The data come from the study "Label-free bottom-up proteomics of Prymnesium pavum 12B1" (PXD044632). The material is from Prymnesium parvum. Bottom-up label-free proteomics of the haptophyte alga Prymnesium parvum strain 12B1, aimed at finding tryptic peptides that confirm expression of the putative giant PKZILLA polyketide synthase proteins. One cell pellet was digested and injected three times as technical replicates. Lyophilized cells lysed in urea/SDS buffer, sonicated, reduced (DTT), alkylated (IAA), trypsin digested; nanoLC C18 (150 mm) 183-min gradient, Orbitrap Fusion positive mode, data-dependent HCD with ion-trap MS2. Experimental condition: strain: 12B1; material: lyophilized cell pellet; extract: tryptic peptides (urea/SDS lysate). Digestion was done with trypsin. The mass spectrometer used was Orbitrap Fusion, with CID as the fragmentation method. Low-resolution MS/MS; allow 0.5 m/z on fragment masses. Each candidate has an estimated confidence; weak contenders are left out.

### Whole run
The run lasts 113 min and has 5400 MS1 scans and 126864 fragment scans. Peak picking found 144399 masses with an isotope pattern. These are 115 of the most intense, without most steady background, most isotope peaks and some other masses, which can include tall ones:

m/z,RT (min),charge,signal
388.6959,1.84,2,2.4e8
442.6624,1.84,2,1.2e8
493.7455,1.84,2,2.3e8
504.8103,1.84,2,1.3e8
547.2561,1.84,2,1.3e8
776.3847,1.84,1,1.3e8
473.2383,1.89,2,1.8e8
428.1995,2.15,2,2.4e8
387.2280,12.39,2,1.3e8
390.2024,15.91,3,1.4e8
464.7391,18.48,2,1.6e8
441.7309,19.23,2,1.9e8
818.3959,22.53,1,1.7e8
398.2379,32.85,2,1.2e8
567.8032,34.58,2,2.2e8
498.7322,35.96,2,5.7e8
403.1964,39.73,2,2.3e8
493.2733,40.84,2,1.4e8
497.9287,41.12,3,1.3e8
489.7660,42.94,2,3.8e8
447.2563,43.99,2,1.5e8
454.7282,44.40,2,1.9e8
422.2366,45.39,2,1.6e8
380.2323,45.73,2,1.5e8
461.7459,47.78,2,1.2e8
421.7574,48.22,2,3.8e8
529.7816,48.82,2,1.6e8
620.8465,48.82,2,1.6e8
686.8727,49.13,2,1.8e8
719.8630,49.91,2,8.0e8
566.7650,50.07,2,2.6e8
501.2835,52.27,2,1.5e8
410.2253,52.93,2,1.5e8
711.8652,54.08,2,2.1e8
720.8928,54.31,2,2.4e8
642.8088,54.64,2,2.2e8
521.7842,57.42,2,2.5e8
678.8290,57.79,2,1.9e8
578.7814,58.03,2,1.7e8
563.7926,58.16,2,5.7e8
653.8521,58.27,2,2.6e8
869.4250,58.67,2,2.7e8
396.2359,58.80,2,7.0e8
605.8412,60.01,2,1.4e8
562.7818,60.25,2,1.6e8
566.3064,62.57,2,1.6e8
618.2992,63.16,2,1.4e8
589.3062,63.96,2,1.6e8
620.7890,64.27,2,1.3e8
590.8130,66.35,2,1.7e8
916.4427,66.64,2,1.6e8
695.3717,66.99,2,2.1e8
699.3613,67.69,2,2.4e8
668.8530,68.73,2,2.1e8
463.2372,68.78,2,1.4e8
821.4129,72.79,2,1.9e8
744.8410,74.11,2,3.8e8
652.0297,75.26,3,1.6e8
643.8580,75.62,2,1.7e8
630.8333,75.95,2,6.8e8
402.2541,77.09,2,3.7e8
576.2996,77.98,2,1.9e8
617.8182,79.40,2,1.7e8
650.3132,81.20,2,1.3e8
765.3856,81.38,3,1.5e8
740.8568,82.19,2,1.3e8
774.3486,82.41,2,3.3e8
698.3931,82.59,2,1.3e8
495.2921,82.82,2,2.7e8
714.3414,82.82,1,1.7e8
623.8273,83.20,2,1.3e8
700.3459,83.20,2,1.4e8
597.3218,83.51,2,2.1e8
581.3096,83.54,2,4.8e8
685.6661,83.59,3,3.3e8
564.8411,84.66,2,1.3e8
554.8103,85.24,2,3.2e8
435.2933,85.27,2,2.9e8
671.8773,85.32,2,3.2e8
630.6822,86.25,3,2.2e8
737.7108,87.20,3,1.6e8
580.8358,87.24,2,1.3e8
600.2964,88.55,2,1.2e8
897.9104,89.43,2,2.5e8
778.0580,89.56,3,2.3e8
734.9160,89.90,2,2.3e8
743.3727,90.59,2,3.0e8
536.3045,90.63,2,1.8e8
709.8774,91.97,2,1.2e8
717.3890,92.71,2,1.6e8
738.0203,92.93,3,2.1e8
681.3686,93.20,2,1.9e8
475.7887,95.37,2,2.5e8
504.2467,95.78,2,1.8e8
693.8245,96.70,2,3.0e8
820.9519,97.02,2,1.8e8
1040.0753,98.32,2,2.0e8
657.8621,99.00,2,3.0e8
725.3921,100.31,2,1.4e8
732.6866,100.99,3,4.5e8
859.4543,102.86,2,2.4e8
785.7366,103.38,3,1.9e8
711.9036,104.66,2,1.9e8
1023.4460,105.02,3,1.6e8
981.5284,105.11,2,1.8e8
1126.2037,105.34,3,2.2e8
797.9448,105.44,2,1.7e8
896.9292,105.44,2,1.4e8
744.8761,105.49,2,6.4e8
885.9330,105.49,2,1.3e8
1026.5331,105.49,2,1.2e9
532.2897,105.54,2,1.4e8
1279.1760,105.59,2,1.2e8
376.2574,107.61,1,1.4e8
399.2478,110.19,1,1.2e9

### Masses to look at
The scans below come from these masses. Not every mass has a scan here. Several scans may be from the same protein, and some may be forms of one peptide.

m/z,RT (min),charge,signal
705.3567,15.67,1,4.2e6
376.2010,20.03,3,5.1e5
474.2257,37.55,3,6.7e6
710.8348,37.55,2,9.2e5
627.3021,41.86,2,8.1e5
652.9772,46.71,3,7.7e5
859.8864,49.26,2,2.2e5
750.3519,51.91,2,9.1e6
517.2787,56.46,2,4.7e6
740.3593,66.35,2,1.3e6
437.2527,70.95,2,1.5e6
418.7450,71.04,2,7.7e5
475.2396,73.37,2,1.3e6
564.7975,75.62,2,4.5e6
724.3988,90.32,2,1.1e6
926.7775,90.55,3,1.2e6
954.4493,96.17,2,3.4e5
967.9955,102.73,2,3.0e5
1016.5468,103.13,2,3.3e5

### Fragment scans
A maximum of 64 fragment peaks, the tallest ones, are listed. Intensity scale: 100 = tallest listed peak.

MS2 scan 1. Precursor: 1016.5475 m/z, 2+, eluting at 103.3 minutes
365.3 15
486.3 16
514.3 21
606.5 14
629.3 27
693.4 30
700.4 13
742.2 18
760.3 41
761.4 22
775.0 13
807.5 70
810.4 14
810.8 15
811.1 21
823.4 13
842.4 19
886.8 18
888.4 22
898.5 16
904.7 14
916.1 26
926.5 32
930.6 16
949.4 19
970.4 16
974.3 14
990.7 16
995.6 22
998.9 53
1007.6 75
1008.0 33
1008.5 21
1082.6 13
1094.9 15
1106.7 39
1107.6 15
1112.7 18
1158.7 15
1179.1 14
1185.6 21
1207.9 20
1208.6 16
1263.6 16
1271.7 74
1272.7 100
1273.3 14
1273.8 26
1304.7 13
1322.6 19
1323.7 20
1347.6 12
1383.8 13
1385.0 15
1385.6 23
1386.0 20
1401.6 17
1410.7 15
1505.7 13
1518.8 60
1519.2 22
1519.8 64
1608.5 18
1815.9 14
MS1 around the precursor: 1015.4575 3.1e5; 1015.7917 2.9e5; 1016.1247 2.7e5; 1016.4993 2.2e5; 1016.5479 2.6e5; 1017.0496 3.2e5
Peptide call: AIVETPVSEVSINSQLFAK
Confidence in the match: 0.99
What each peak is:
365.3	y3 +FAK
606.5	y5 +QL
693.4	y6 +S
807.5	y7 +N
1106.7	y10 +VSI
1518.8	y14
760.3	y14(2+)
810.8	y15(2+) +T
514.3	b5
926.5	b9
1112.7	b11 +VS
1304.7	y12-18
486.3	a5
1008.0	p-18(2+)
1107.6	y10+i

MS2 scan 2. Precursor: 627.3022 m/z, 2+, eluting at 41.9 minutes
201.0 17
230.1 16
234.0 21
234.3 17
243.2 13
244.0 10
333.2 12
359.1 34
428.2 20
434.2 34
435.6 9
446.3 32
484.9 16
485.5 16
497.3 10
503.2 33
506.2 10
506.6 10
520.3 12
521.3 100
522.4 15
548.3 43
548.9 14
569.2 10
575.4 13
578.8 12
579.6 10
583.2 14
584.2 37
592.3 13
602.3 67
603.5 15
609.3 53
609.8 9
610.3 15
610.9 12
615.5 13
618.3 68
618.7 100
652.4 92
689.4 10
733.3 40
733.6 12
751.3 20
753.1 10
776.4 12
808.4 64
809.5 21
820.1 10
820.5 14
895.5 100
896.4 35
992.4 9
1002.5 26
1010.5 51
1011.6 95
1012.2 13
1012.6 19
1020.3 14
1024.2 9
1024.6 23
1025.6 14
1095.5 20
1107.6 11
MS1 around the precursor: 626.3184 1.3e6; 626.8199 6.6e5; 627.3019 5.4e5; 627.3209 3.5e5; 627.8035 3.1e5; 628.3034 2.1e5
Peptide call: SAAESGVMSTVSK
Confidence in the match: 0.99
What each peak is:
333.2	y3 +VSK
434.2	y4 +T
521.3	y5 +S
652.4	y6 +M
751.3	y7 +V
808.4	y8 +G
895.5	y9 +S
1024.6	y10 +E
1095.5	y11 +A
548.3	y11(2+)
230.1	b3 +SAA
359.1	b4 +E
446.3	b5 +S
503.2	b6 +G
602.3	b7 +V
733.3	b8 +M
1020.3	b11 +STV
1107.6	b12 +S
428.2	b5-18
1002.5	b11-18
584.2	y12(2+) or b7-18
618.3	p-18(2+)
522.4	y5+i
603.5	b7+i
809.5	y8+i
896.4	y9+i
1025.6	y10+i

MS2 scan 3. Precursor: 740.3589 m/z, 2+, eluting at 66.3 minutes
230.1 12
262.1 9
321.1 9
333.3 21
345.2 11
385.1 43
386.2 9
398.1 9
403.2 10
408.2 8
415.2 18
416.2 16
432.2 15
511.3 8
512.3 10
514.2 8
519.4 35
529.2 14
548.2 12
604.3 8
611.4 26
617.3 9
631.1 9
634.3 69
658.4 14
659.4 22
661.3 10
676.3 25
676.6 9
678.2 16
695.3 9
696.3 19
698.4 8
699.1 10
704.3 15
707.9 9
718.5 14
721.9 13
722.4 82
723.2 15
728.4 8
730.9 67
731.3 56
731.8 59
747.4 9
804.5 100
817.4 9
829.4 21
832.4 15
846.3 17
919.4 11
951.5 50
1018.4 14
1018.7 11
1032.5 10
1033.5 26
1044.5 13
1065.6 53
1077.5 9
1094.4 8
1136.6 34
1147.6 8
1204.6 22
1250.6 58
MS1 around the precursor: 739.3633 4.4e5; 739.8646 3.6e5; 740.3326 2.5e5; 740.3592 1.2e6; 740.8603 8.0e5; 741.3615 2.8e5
Peptide call: TQNANFGIDSSGIR
Confidence in the match: 0.99
What each peak is:
345.2	y3 +GIR
432.2	y4 +S
519.4	y5 +S
634.3	y6 +D
747.4	y7 +I
804.5	y8 +G
951.5	y9 +F
1065.6	y10 +N
1136.6	y11 +A
1250.6	y12 +N
230.1	b2 +TQ
415.2	b4 +NA
529.2	b5 +N
676.3	b6 +F
846.3	b8 +GI
617.3	y6-17
398.1	b4-17
511.3	b5-18
512.3	b5-17
658.4	b6-18
659.4	b6-17
829.4	b8-17
730.9	p-18(2+)

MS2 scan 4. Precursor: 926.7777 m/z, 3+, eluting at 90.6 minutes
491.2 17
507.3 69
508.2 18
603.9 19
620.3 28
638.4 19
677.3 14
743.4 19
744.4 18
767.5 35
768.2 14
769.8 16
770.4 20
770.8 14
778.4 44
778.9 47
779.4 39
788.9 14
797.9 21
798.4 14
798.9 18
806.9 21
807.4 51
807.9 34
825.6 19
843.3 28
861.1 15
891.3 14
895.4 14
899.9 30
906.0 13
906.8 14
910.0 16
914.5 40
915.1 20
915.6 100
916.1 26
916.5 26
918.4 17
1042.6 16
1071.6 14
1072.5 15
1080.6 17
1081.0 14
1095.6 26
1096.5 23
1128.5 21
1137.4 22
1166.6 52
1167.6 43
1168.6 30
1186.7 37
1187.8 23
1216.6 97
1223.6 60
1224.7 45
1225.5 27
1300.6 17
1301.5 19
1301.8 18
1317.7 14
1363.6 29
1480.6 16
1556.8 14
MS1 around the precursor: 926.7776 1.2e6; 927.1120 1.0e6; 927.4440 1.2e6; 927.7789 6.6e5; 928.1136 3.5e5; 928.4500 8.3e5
Peptide call: HTGPGILSM(ox)ANAGPGTNGSQFFIC(cam)TVK
Confidence in the match: 0.95
What each peak is:
507.3	y4
620.3	y5 +I
767.5	y6 +F
914.5	y7 +F
1042.6	y8 +Q
1186.7	y10 +GS
1300.6	y11 +N
778.9	y14(2+) +PGT
807.4	y15(2+) +G
899.9	y17(2+) +NA
491.2	b10(2+)
1095.6	b11 +N
1166.6	b12 +A
1223.6	b13 +G
825.6	b18(2+)
1216.6	b24(2+)
797.9	y15-18(2+)
508.2	y4+i
1167.6	b12+i
1187.8	y10+i
1224.7	b13+i

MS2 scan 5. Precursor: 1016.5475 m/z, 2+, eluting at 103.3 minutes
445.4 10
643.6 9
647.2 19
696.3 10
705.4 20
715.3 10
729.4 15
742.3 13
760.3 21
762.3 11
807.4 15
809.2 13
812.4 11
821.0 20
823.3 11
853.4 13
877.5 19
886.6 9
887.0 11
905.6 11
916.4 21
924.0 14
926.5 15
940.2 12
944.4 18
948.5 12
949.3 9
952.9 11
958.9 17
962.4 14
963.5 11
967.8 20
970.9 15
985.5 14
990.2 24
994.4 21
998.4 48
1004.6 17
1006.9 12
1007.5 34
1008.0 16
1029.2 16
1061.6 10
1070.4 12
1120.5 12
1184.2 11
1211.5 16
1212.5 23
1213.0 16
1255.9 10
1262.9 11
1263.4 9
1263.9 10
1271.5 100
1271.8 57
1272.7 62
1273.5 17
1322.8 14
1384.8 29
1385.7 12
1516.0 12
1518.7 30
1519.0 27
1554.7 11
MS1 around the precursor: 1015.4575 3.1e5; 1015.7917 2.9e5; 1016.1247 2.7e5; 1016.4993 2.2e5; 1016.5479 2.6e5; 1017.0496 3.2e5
The same precursor as scan 1 and at about the same time. Shared peaks include scan 1's b9, y7 and y14.
Peptide call: AIVETPVSEVSINSQLFAK
Confidence in the match: 0.90
What each peak is:
807.4	y7
1322.8	y12
1518.7	y14 +PV
926.5	b9
1554.7	b15

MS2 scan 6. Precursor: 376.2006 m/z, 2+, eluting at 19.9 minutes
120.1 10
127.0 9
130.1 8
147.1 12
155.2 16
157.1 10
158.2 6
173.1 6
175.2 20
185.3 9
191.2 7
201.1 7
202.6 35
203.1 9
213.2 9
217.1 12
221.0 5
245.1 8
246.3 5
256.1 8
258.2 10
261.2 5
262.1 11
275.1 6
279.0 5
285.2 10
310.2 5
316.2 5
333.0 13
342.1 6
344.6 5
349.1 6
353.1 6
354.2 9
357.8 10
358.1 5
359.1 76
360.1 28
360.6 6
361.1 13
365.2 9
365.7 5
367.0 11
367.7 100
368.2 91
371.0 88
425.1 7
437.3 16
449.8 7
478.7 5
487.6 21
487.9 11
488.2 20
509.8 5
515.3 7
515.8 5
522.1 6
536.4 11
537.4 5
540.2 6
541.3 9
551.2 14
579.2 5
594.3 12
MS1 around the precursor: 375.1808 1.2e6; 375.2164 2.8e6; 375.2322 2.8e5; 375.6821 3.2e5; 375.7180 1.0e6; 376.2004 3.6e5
Peptide call: unidentified

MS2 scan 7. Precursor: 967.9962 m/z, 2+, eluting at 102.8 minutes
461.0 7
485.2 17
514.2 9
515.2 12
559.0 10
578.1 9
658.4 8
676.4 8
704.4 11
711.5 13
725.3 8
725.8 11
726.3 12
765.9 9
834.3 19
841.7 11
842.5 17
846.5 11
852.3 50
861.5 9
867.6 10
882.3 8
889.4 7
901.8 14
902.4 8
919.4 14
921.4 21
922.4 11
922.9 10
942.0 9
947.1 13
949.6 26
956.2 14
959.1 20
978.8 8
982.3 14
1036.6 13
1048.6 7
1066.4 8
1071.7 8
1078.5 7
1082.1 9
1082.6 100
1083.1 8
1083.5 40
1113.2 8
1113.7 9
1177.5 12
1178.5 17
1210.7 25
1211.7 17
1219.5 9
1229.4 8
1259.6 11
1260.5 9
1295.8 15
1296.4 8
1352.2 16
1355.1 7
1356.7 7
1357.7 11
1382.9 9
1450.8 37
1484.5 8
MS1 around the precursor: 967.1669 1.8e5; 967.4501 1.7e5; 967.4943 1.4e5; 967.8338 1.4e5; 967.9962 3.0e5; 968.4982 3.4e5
Peptide call: NVIGTPGFIDPLYTQSGR
Confidence in the match: 0.90
What each peak is:
711.5	y6
921.4	y8 +PL
1036.6	y9 +D
1450.8	y13
861.5	y16(2+) +IGT
485.2	b5
882.3	b9-17
959.1	p-18(2+)
922.4	y8+i

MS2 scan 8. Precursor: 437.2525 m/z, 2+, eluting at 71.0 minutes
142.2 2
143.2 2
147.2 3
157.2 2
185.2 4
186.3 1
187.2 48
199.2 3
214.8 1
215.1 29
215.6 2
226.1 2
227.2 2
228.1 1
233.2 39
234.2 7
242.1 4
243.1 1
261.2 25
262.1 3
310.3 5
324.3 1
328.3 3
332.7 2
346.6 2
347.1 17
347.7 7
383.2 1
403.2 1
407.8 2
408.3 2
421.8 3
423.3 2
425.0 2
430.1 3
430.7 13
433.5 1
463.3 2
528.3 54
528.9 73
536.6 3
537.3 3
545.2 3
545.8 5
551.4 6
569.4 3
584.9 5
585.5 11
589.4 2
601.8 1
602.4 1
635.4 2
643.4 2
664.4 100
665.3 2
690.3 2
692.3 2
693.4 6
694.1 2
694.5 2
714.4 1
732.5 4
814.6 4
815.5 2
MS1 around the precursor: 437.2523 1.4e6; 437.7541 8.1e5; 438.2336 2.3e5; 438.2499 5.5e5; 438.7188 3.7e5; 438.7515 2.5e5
Peptide call: unidentified

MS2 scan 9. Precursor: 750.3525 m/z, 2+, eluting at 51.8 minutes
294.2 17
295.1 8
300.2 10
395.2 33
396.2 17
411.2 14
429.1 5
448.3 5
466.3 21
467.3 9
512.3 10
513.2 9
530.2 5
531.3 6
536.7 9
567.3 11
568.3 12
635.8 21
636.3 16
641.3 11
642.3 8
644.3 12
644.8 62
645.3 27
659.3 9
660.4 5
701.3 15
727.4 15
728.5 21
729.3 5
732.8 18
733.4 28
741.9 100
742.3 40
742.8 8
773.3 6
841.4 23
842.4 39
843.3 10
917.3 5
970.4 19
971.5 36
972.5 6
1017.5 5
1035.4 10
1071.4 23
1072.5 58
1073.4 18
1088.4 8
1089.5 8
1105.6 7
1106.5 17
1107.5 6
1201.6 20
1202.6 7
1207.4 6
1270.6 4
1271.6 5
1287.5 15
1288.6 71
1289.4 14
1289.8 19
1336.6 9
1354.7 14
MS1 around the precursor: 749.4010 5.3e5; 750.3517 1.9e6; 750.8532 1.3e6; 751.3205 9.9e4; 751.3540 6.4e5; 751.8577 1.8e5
Peptide call: VLSETENC(cam)TATFK
Confidence in the match: 0.99
What each peak is:
294.2	y2 +FK
395.2	y3 +T
466.3	y4 +A
567.3	y5 +T
727.4	y6 +C(cam)
841.4	y7 +N
970.4	y8 +E
1071.4	y9 +T
536.7	y9(2+)
1287.5	y11 +SE
644.8	y11(2+)
300.2	b3 +VLS
429.1	b4 +E
530.2	b5 +T
659.3	b6 +E
773.3	b7 +N
1105.6	b10 +C(cam)TA
448.3	y4-18
1270.6	y11-17
411.2	b4-18
512.3	b5-18
641.3	b6-18
1017.5	b9-17
1088.4	b10-17
1336.6	b12-17
660.4	b6+i

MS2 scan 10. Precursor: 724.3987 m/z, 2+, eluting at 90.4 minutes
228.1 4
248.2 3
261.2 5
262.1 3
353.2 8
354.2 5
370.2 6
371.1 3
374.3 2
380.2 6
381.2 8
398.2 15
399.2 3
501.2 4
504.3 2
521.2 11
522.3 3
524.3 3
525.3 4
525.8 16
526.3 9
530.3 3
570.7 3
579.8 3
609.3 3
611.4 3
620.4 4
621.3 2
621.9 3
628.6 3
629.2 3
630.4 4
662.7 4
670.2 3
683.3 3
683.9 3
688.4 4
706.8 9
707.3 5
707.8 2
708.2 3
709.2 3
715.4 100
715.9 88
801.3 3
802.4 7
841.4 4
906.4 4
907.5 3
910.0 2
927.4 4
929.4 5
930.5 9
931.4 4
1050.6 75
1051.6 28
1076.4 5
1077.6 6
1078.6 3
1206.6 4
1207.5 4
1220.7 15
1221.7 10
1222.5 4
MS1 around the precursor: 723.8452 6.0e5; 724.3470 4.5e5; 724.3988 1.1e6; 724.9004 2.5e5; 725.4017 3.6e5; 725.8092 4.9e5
Peptide call: QVGLPSM(ox)VVFLNK
Confidence in the match: 0.99
What each peak is:
261.2	y2 +NK
374.3	y3 +L
521.2	y4 +F
620.4	y5 +V
1050.6	y9
525.8	y9(2+)
1220.7	y11 +GL
228.1	b2 +QV
398.2	b4 +GL
927.4	b9
504.3	y4-17
380.2	b4-18
381.2	b4-17
370.2	a4
715.4	p-18(2+)
399.2	b4+i
522.3	y4+i
1051.6	y9+i
1221.7	y11+i

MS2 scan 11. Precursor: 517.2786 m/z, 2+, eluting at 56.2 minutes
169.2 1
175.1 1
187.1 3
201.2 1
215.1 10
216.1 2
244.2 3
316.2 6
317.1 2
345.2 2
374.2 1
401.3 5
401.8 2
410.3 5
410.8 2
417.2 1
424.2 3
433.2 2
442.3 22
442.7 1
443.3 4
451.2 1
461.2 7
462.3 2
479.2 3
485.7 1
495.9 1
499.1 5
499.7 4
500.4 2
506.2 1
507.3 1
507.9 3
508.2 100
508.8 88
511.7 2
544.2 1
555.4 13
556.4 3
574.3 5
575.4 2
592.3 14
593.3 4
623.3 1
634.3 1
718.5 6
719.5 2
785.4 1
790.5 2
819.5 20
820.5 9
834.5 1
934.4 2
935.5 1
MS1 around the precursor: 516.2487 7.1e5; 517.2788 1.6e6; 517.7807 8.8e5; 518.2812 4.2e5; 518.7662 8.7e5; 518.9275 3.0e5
Peptide call: VDTYIPTPK
Confidence in the match: 0.99
What each peak is:
244.2	y2 +PK
345.2	y3 +T
442.3	y4 +P
555.4	y5 +I
718.5	y6 +Y
819.5	y7 +T
410.3	y7(2+)
934.4	y8 +D
215.1	b2 +VD
316.2	b3 +T
479.2	b4 +Y
592.3	b5 +I
424.2	y4-18
461.2	b4-18
574.3	b5-18
187.1	a2
508.2	p-18(2+)
462.3	b4-18+i
556.4	y5+i
575.4	b5-18+i
593.3	b5+i
719.5	y6+i
820.5	y7+i
935.5	y8+i

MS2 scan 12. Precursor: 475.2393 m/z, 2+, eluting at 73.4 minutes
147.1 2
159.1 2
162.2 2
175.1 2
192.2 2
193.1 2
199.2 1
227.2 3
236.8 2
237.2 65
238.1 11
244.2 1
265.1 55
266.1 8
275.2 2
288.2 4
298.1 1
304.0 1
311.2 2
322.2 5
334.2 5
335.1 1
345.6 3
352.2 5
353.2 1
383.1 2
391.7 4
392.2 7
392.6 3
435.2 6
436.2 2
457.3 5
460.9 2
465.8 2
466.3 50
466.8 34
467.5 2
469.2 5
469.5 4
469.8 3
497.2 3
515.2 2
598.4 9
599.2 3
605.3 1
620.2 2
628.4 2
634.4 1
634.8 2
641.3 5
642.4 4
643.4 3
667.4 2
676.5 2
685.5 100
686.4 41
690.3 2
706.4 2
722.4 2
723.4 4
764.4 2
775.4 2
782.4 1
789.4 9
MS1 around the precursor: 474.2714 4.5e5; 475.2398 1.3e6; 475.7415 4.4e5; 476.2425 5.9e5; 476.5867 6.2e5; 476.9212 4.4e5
Peptide call: TYSYFLR
Confidence in the match: 0.99
What each peak is:
175.1	y1 +R
288.2	y2 +L
435.2	y3 +F
598.4	y4 +Y
685.5	y5 +S
265.1	b2 +TY
352.2	b3 +S
515.2	b4 +Y
667.4	y5-18
334.2	b3-18
497.2	b4-18
237.2	a2
466.3	p-18(2+)
353.2	b3+i
436.2	y3+i
599.2	y4+i
686.4	y5+i

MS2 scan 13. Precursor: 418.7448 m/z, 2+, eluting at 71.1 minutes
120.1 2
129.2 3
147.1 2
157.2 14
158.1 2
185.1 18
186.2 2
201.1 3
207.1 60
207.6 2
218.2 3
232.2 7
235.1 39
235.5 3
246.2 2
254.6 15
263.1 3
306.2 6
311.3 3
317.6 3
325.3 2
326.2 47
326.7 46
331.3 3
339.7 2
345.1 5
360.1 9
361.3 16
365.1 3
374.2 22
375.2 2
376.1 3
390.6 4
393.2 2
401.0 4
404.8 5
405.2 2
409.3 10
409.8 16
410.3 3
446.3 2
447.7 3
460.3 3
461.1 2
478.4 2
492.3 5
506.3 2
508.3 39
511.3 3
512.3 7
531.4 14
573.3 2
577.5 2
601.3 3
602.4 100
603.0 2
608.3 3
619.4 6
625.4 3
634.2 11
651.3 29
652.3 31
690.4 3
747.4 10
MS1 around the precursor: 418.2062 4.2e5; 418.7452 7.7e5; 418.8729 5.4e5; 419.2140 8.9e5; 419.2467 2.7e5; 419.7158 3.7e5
Peptide call: SFASILAK
Confidence in the match: 0.95
What each peak is:
147.1	y1 +K
218.2	y2 +A
331.3	y3 +L
531.4	y5 +SI
602.4	y6 +A
235.1	b2 +SF
306.2	b3 +A
393.2	b4 +S
506.3	b5 +I
619.4	b6 +L
690.4	b7 +A
129.2	y1-18
201.1	y2-17
601.3	b6-18
207.1	a2
409.8	p-18(2+)
120.1	imm F

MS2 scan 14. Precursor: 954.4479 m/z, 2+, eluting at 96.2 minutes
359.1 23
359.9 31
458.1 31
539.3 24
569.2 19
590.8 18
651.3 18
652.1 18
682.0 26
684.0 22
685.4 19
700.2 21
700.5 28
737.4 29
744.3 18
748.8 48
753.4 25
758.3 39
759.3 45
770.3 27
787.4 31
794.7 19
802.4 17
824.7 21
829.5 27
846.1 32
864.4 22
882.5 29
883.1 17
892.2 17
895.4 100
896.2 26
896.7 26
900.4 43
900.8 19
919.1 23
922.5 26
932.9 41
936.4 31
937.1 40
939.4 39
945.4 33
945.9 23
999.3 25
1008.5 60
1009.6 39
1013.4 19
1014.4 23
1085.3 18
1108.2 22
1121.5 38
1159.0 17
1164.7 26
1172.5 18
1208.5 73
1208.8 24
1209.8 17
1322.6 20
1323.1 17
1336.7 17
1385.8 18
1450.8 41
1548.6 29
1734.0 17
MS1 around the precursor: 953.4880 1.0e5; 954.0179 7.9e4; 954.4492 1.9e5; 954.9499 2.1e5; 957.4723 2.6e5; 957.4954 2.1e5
Peptide call: DENVEISLLDEQYNAR
Confidence in the match: 0.99
What each peak is:
359.9	y3 +NAR
651.3	y5 +QY
895.4	y7 +DE
1008.5	y8 +L
1121.5	y9 +L
1208.5	y10 +S
1450.8	y12 +EI
359.1	b3 +DEN
458.1	b4 +V
700.5	b6 +EI
787.4	b7 +S
900.4	b8 +L
1013.4	b9 +L
1385.8	b12 +DEQ
1548.6	b13 +Y
1734.0	b15 +NA
569.2	b5-18
770.3	b7-17
882.5	b8-18
759.3	a7
945.4	p-18(2+)
896.2	y7+i
1009.6	y8+i

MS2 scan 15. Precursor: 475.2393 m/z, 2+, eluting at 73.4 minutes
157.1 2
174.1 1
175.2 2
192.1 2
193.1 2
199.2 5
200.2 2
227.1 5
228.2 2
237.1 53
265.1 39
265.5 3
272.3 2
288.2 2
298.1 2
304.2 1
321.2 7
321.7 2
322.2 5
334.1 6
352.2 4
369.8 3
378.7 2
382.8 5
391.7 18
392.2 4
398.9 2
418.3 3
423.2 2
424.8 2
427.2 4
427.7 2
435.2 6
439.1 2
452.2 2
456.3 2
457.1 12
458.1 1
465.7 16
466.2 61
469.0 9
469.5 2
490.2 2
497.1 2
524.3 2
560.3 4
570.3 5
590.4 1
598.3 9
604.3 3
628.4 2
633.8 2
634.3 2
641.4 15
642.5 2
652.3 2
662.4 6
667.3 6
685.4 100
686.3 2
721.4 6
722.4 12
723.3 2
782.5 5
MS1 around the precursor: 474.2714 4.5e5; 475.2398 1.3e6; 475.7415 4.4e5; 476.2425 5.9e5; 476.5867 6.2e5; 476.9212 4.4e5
The same precursor as scan 12 and at about the same time. Recurring here: that scan's b2, b3, y1, y3, y4 and y5.
Peptide call: TYSYFLR
Confidence in the match: 0.99
What each peak is:
175.2	y1 +R
435.2	y3 +FL
598.3	y4 +Y
685.4	y5 +S
265.1	b2 +TY
352.2	b3 +S
662.4	b5 +YF
667.3	y5-18
334.1	b3-18
497.1	b4-18
237.1	a2
634.3	a5
466.2	p-18(2+)
686.3	y5+i

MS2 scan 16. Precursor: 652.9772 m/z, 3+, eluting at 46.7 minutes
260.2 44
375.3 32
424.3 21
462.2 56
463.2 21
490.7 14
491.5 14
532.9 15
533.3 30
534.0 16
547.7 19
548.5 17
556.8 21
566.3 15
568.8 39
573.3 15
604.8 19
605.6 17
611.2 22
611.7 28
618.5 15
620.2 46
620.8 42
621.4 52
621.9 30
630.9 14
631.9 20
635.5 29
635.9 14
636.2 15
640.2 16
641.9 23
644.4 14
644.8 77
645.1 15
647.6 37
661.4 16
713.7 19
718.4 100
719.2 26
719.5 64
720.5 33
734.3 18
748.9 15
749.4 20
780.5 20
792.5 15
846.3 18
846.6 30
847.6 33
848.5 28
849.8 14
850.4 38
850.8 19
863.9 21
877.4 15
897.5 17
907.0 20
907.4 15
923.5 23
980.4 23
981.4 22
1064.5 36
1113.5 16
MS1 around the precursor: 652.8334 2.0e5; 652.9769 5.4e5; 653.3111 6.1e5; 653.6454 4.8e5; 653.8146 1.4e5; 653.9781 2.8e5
Peptide call: TMIHQPASGGMQGQASDIK
Confidence in the match: 0.99
What each peak is:
260.2	y2 +IK
375.3	y3 +D
533.3	y5 +AS
661.4	y6 +Q
718.4	y7 +G
846.6	y8 +Q
923.5	b9
980.4	b10 +G
490.7	b10(2+)
620.2	b12(2+) +MQ
849.8	b17(2+)
644.4	y6-17
462.2	y4 or b9(2+)
611.2	b5 or b12-18(2+)

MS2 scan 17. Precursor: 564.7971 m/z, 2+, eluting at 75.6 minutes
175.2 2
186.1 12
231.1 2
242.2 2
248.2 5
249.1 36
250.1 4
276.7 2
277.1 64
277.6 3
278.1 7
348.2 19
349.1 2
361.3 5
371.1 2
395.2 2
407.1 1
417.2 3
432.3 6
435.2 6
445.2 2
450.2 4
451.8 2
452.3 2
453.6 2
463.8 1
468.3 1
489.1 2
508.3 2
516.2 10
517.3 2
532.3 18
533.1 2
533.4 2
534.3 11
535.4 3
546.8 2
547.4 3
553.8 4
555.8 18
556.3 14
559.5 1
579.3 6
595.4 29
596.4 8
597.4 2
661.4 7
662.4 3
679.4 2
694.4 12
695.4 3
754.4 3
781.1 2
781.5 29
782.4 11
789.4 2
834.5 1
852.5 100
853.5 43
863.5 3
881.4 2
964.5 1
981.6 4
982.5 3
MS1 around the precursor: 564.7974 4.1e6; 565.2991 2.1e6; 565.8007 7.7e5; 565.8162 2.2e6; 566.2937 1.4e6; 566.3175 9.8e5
Peptide call: FEASVYALTK
Confidence in the match: 0.99
What each peak is:
248.2	y2 +TK
361.3	y3 +L
432.3	y4 +A
595.4	y5 +Y
694.4	y6 +V
781.5	y7 +S
852.5	y8 +A
981.6	y9 +E
277.1	b2 +FE
348.2	b3 +A
435.2	b4 +S
534.3	b5 +V
982.5	b9
417.2	b4-18
516.2	b5-18
863.5	b8-18
249.1	a2
555.8	p-18(2+)
535.4	b5+i
596.4	y5+i
695.4	y6+i
782.4	y7+i
853.5	y8+i

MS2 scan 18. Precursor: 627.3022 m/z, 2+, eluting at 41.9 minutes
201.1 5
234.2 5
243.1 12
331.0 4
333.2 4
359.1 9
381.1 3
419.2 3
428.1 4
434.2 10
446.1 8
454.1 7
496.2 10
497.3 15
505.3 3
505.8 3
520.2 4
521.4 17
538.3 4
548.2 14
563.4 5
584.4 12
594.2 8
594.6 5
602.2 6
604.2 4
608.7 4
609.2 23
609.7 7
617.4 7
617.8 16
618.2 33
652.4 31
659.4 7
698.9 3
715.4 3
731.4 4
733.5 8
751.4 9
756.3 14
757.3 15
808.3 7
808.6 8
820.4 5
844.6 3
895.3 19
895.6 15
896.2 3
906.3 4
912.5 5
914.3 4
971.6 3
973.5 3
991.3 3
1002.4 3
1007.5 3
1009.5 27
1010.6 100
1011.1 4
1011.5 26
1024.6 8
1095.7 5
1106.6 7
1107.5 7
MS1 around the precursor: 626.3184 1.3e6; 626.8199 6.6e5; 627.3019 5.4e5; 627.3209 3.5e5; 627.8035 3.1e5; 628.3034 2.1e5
The same precursor as scan 2 and at about the same time. Shared peaks include that scan's y5, y6, y7, y8, y9, y10, y11 and y11(2+).
Peptide call: SAAESGVMSTVSK
Confidence in the match: 0.99
What each peak is:
234.2	y2 +SK
333.2	y3 +V
434.2	y4 +T
521.4	y5 +S
652.4	y6 +M
751.4	y7 +V
808.6	y8 +G
895.3	y9 +S
1024.6	y10 +E
1095.7	y11 +A
548.2	y11(2+)
359.1	b4
446.1	b5 +S
602.2	b7 +GV
820.4	b9 +MS
1007.5	y10-17
428.1	b5-18
584.4	b7-18
715.4	b8-18
618.2	p-18(2+)

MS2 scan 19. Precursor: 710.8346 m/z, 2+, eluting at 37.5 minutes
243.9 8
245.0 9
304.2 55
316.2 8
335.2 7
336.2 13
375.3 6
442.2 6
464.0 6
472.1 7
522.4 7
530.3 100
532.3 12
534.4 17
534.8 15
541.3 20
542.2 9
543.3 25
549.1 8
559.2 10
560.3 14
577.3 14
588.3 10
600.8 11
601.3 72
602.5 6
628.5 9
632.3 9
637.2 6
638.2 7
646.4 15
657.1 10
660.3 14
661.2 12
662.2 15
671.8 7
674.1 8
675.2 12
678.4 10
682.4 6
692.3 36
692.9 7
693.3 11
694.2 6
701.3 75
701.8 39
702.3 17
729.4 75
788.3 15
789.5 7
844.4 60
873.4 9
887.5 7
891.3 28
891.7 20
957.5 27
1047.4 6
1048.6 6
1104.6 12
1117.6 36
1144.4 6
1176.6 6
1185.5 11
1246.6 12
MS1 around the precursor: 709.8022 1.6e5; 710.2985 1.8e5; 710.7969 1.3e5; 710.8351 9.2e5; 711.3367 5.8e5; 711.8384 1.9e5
Peptide call: GYDQIDKAPEER
Confidence in the match: 0.99
What each peak is:
304.2	y2 +ER
530.3	y4 +PE
601.3	y5 +A
729.4	y6 +K
844.4	y7 +D
957.5	y8 +I
543.3	y9(2+) +Q
600.8	y10(2+) +D
682.4	y11(2+) +Y
336.2	b3 +GYD
577.3	b5 +QI
692.3	b6 +D
891.3	b8 +KA
1117.6	b10 +PE
1246.6	b11 +E
534.4	y9-18(2+)
559.2	b5-18
560.3	b5-17
675.2	b6-17
873.4	b8-18
701.3	p-18(2+)

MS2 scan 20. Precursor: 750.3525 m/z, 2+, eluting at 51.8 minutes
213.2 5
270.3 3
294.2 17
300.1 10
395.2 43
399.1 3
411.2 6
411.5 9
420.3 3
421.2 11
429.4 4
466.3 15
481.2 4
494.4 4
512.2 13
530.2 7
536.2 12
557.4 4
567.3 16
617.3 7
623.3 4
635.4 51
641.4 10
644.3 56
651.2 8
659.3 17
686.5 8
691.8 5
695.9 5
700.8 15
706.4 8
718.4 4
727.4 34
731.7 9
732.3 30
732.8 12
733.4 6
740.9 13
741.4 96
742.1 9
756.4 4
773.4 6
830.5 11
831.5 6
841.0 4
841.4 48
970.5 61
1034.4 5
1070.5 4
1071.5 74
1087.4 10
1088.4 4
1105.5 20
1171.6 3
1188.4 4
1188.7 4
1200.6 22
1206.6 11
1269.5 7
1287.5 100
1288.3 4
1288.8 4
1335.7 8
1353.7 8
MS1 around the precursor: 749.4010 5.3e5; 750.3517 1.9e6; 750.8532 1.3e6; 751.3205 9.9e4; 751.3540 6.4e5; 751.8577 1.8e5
The same precursor as scan 9 and at about the same time. Shared peaks include scan 9's y4, y5, y6, y7, y8, y9, y11 and y11(2+).
Peptide call: VLSETENC(cam)TATFK
Confidence in the match: 0.99
What each peak is:
294.2	y2 +FK
395.2	y3 +T
466.3	y4 +A
567.3	y5 +T
727.4	y6 +C(cam)
841.4	y7 +N
421.2	y7(2+)
970.5	y8 +E
1071.5	y9 +T
536.2	y9(2+)
1200.6	y10 +E
1287.5	y11 +S
644.3	y11(2+)
700.8	y12(2+) +L
213.2	b2 +VL
300.1	b3 +S
429.4	b4 +E
530.2	b5 +T
659.3	b6 +E
773.4	b7 +N
1034.4	b9 +C(cam)T
1105.5	b10 +A
1206.6	b11 +T
1353.7	b12 +F
1269.5	y11-18
635.4	y11-18(2+)
411.2	b4-18
512.2	b5-18
641.4	b6-18
756.4	b7-17
1087.4	b10-18
1335.7	b12-18
741.4	p-18(2+)
1288.3	y11+i

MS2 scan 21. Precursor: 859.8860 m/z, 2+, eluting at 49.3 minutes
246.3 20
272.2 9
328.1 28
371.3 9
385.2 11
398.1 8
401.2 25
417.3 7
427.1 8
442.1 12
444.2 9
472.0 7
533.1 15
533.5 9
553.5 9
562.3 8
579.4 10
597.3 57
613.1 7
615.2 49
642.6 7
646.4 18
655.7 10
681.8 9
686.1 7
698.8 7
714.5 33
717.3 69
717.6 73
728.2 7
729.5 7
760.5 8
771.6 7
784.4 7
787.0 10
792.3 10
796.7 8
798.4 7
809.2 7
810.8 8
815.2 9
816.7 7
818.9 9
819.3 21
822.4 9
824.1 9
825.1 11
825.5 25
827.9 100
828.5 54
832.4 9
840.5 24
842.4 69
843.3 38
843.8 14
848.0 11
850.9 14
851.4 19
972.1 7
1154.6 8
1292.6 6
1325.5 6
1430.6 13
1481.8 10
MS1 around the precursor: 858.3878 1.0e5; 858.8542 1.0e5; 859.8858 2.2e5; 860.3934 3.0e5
Peptide call: unknown

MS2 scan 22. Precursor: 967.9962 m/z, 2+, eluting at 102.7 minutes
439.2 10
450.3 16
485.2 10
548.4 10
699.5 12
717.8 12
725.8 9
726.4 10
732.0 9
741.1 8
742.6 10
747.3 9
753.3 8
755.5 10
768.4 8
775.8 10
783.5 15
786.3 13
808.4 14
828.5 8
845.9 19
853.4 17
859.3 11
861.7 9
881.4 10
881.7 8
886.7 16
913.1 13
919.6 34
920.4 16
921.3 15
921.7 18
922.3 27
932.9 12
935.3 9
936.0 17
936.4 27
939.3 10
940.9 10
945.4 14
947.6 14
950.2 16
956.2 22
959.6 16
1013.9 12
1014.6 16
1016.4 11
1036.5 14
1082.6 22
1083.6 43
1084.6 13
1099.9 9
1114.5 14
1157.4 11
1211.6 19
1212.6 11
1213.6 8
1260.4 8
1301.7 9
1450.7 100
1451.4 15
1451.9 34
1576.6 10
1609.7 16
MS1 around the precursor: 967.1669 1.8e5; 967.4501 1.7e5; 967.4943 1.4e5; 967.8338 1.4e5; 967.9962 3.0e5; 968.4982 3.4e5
The same precursor as scan 7 and at about the same time. The peaks in common include that scan's b5, y8, y9, y13 and y16(2+).
Peptide call: NVIGTPGFIDPLYTQSGR
Confidence in the match: 0.90
What each peak is:
548.4	y5
921.7	y8 +PLY
1036.5	y9 +D
1450.7	y13
861.7	y16(2+) +IGT
485.2	b5
786.3	b8 +PGF
1014.6	b10 +ID
768.4	b8-18
1083.6	a11

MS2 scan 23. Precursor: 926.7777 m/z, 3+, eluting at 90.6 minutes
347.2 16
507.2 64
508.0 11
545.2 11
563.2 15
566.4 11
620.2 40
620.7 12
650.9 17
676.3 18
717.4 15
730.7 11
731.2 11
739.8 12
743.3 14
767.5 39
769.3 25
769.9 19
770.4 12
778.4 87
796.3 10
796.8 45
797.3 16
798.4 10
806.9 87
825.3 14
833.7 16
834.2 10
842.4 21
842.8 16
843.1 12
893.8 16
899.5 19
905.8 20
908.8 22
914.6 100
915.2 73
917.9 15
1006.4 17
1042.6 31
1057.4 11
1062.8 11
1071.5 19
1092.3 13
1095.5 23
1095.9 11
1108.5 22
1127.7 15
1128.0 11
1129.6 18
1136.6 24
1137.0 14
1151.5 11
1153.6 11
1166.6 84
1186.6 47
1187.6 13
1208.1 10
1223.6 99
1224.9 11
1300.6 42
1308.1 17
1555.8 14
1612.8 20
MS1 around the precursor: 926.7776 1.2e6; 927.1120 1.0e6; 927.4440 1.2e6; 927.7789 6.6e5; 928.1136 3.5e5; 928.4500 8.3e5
The same precursor as scan 4 and at about the same time. The peaks in common include scan 4's y6, y7, y8, y10, y11, y14(2+), y15(2+) and y17(2+).
Peptide call: HTGPGILSM(ox)ANAGPGTNGSQFFIC(cam)TVK
Confidence in the match: 0.99
What each peak is:
347.2	y3 +TVK
507.2	y4 +C(cam)
620.2	y5 +I
767.5	y6 +F
914.6	y7 +F
1042.6	y8 +Q
1129.6	y9 +S
1186.6	y10 +G
1300.6	y11 +N
650.9	y11(2+)
1555.8	y14 +PGT
778.4	y14(2+)
1612.8	y15 +G
806.9	y15(2+)
842.4	y16(2+) +A
899.5	y17(2+) +N
1108.5	y21(2+)
563.2	b6
676.3	b7 +L
1095.5	b11
1166.6	b12 +A
1223.6	b13 +G
739.8	b16(2+) +PGT
796.8	b17(2+) +N
825.3	b18(2+) +G
1006.4	b21(2+) +SQF
1136.6	b23(2+) +FI
545.2	b6-18
1127.7	b23-18(2+)
1308.1	b26-17(2+) or b26-18(2+)
1187.6	y10+i

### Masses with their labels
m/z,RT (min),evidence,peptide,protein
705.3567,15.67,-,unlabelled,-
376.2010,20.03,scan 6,unlabelled,-
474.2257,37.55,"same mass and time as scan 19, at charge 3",GYDQIDKAPEER,Elongation factor Tu (A0AB34K1T4)
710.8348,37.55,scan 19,GYDQIDKAPEER,Elongation factor Tu (A0AB34K1T4)
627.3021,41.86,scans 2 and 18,SAAESGVMSTVSK,AAA+ ATPase domain-containing protein (A0AB34JA56)
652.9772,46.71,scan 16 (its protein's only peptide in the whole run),TMIHQPASGGMQGQASDIK,ATP-dependent Clp protease proteolytic subunit (A0AB34J1I5) (rests on one peptide)
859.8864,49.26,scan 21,unlabelled,-
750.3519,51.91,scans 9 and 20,VLSETENC(cam)TATFK,Elongation factor Tu (A0AB34K1T4)
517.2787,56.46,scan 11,VDTYIPTPK,Elongation factor Tu (A0AB34K1T4)
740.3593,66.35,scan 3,TQNANFGIDSSGIR,G-protein coupled receptors family 3 profile domain-containing protein (A0AB34JVB2)
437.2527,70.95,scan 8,unlabelled,-
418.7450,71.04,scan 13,SFASILAK,AAA+ ATPase domain-containing protein (A0AB34JA56)
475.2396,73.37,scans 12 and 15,TYSYFLR,G-protein coupled receptors family 3 profile domain-containing protein (A0AB34JVB2)
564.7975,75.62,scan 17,FEASVYALTK,Elongation factor Tu (A0AB34K1T4)
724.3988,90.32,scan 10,QVGLPSM(ox)VVFLNK,Elongation factor Tu (A0AB34K1T4)
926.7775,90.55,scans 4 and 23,HTGPGILSM(ox)ANAGPGTNGSQFFIC(cam)TVK,Peptidyl-prolyl cis-trans isomerase (A0AB34J0D2)
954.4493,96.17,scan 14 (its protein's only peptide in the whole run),DENVEISLLDEQYNAR,Costars domain-containing protein (A0AB34J1E7) (rests on one peptide)
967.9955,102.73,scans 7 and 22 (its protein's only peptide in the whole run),NVIGTPGFIDPLYTQSGR,Protein kinase domain-containing protein (A0AB34JRM4) (rests on one peptide)
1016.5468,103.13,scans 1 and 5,AIVETPVSEVSINSQLFAK,RGS domain-containing protein (A0AB34JPF9)

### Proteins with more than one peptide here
- Scans 2, 13 and 18: 2 peptides of AAA+ ATPase domain-containing protein (AB1Y20_002102, A0AB34JA56). These scans cover residues 55-62 and 476-488 of its 611 residues.
- Scans 3, 12 and 15: 2 peptides of G-protein coupled receptors family 3 profile domain-containing protein (AB1Y20_019738, A0AB34JVB2). These scans cover residues 26-39 and 140-146 of its 944 residues.
- Scans 9, 10, 11, 17, 19 and 20: 5 peptides of Elongation factor Tu (AB1Y20_009925, A0AB34K1T4). These scans cover residues 87-111, 179-191, 252-260 and 361-370 of its 449 residues.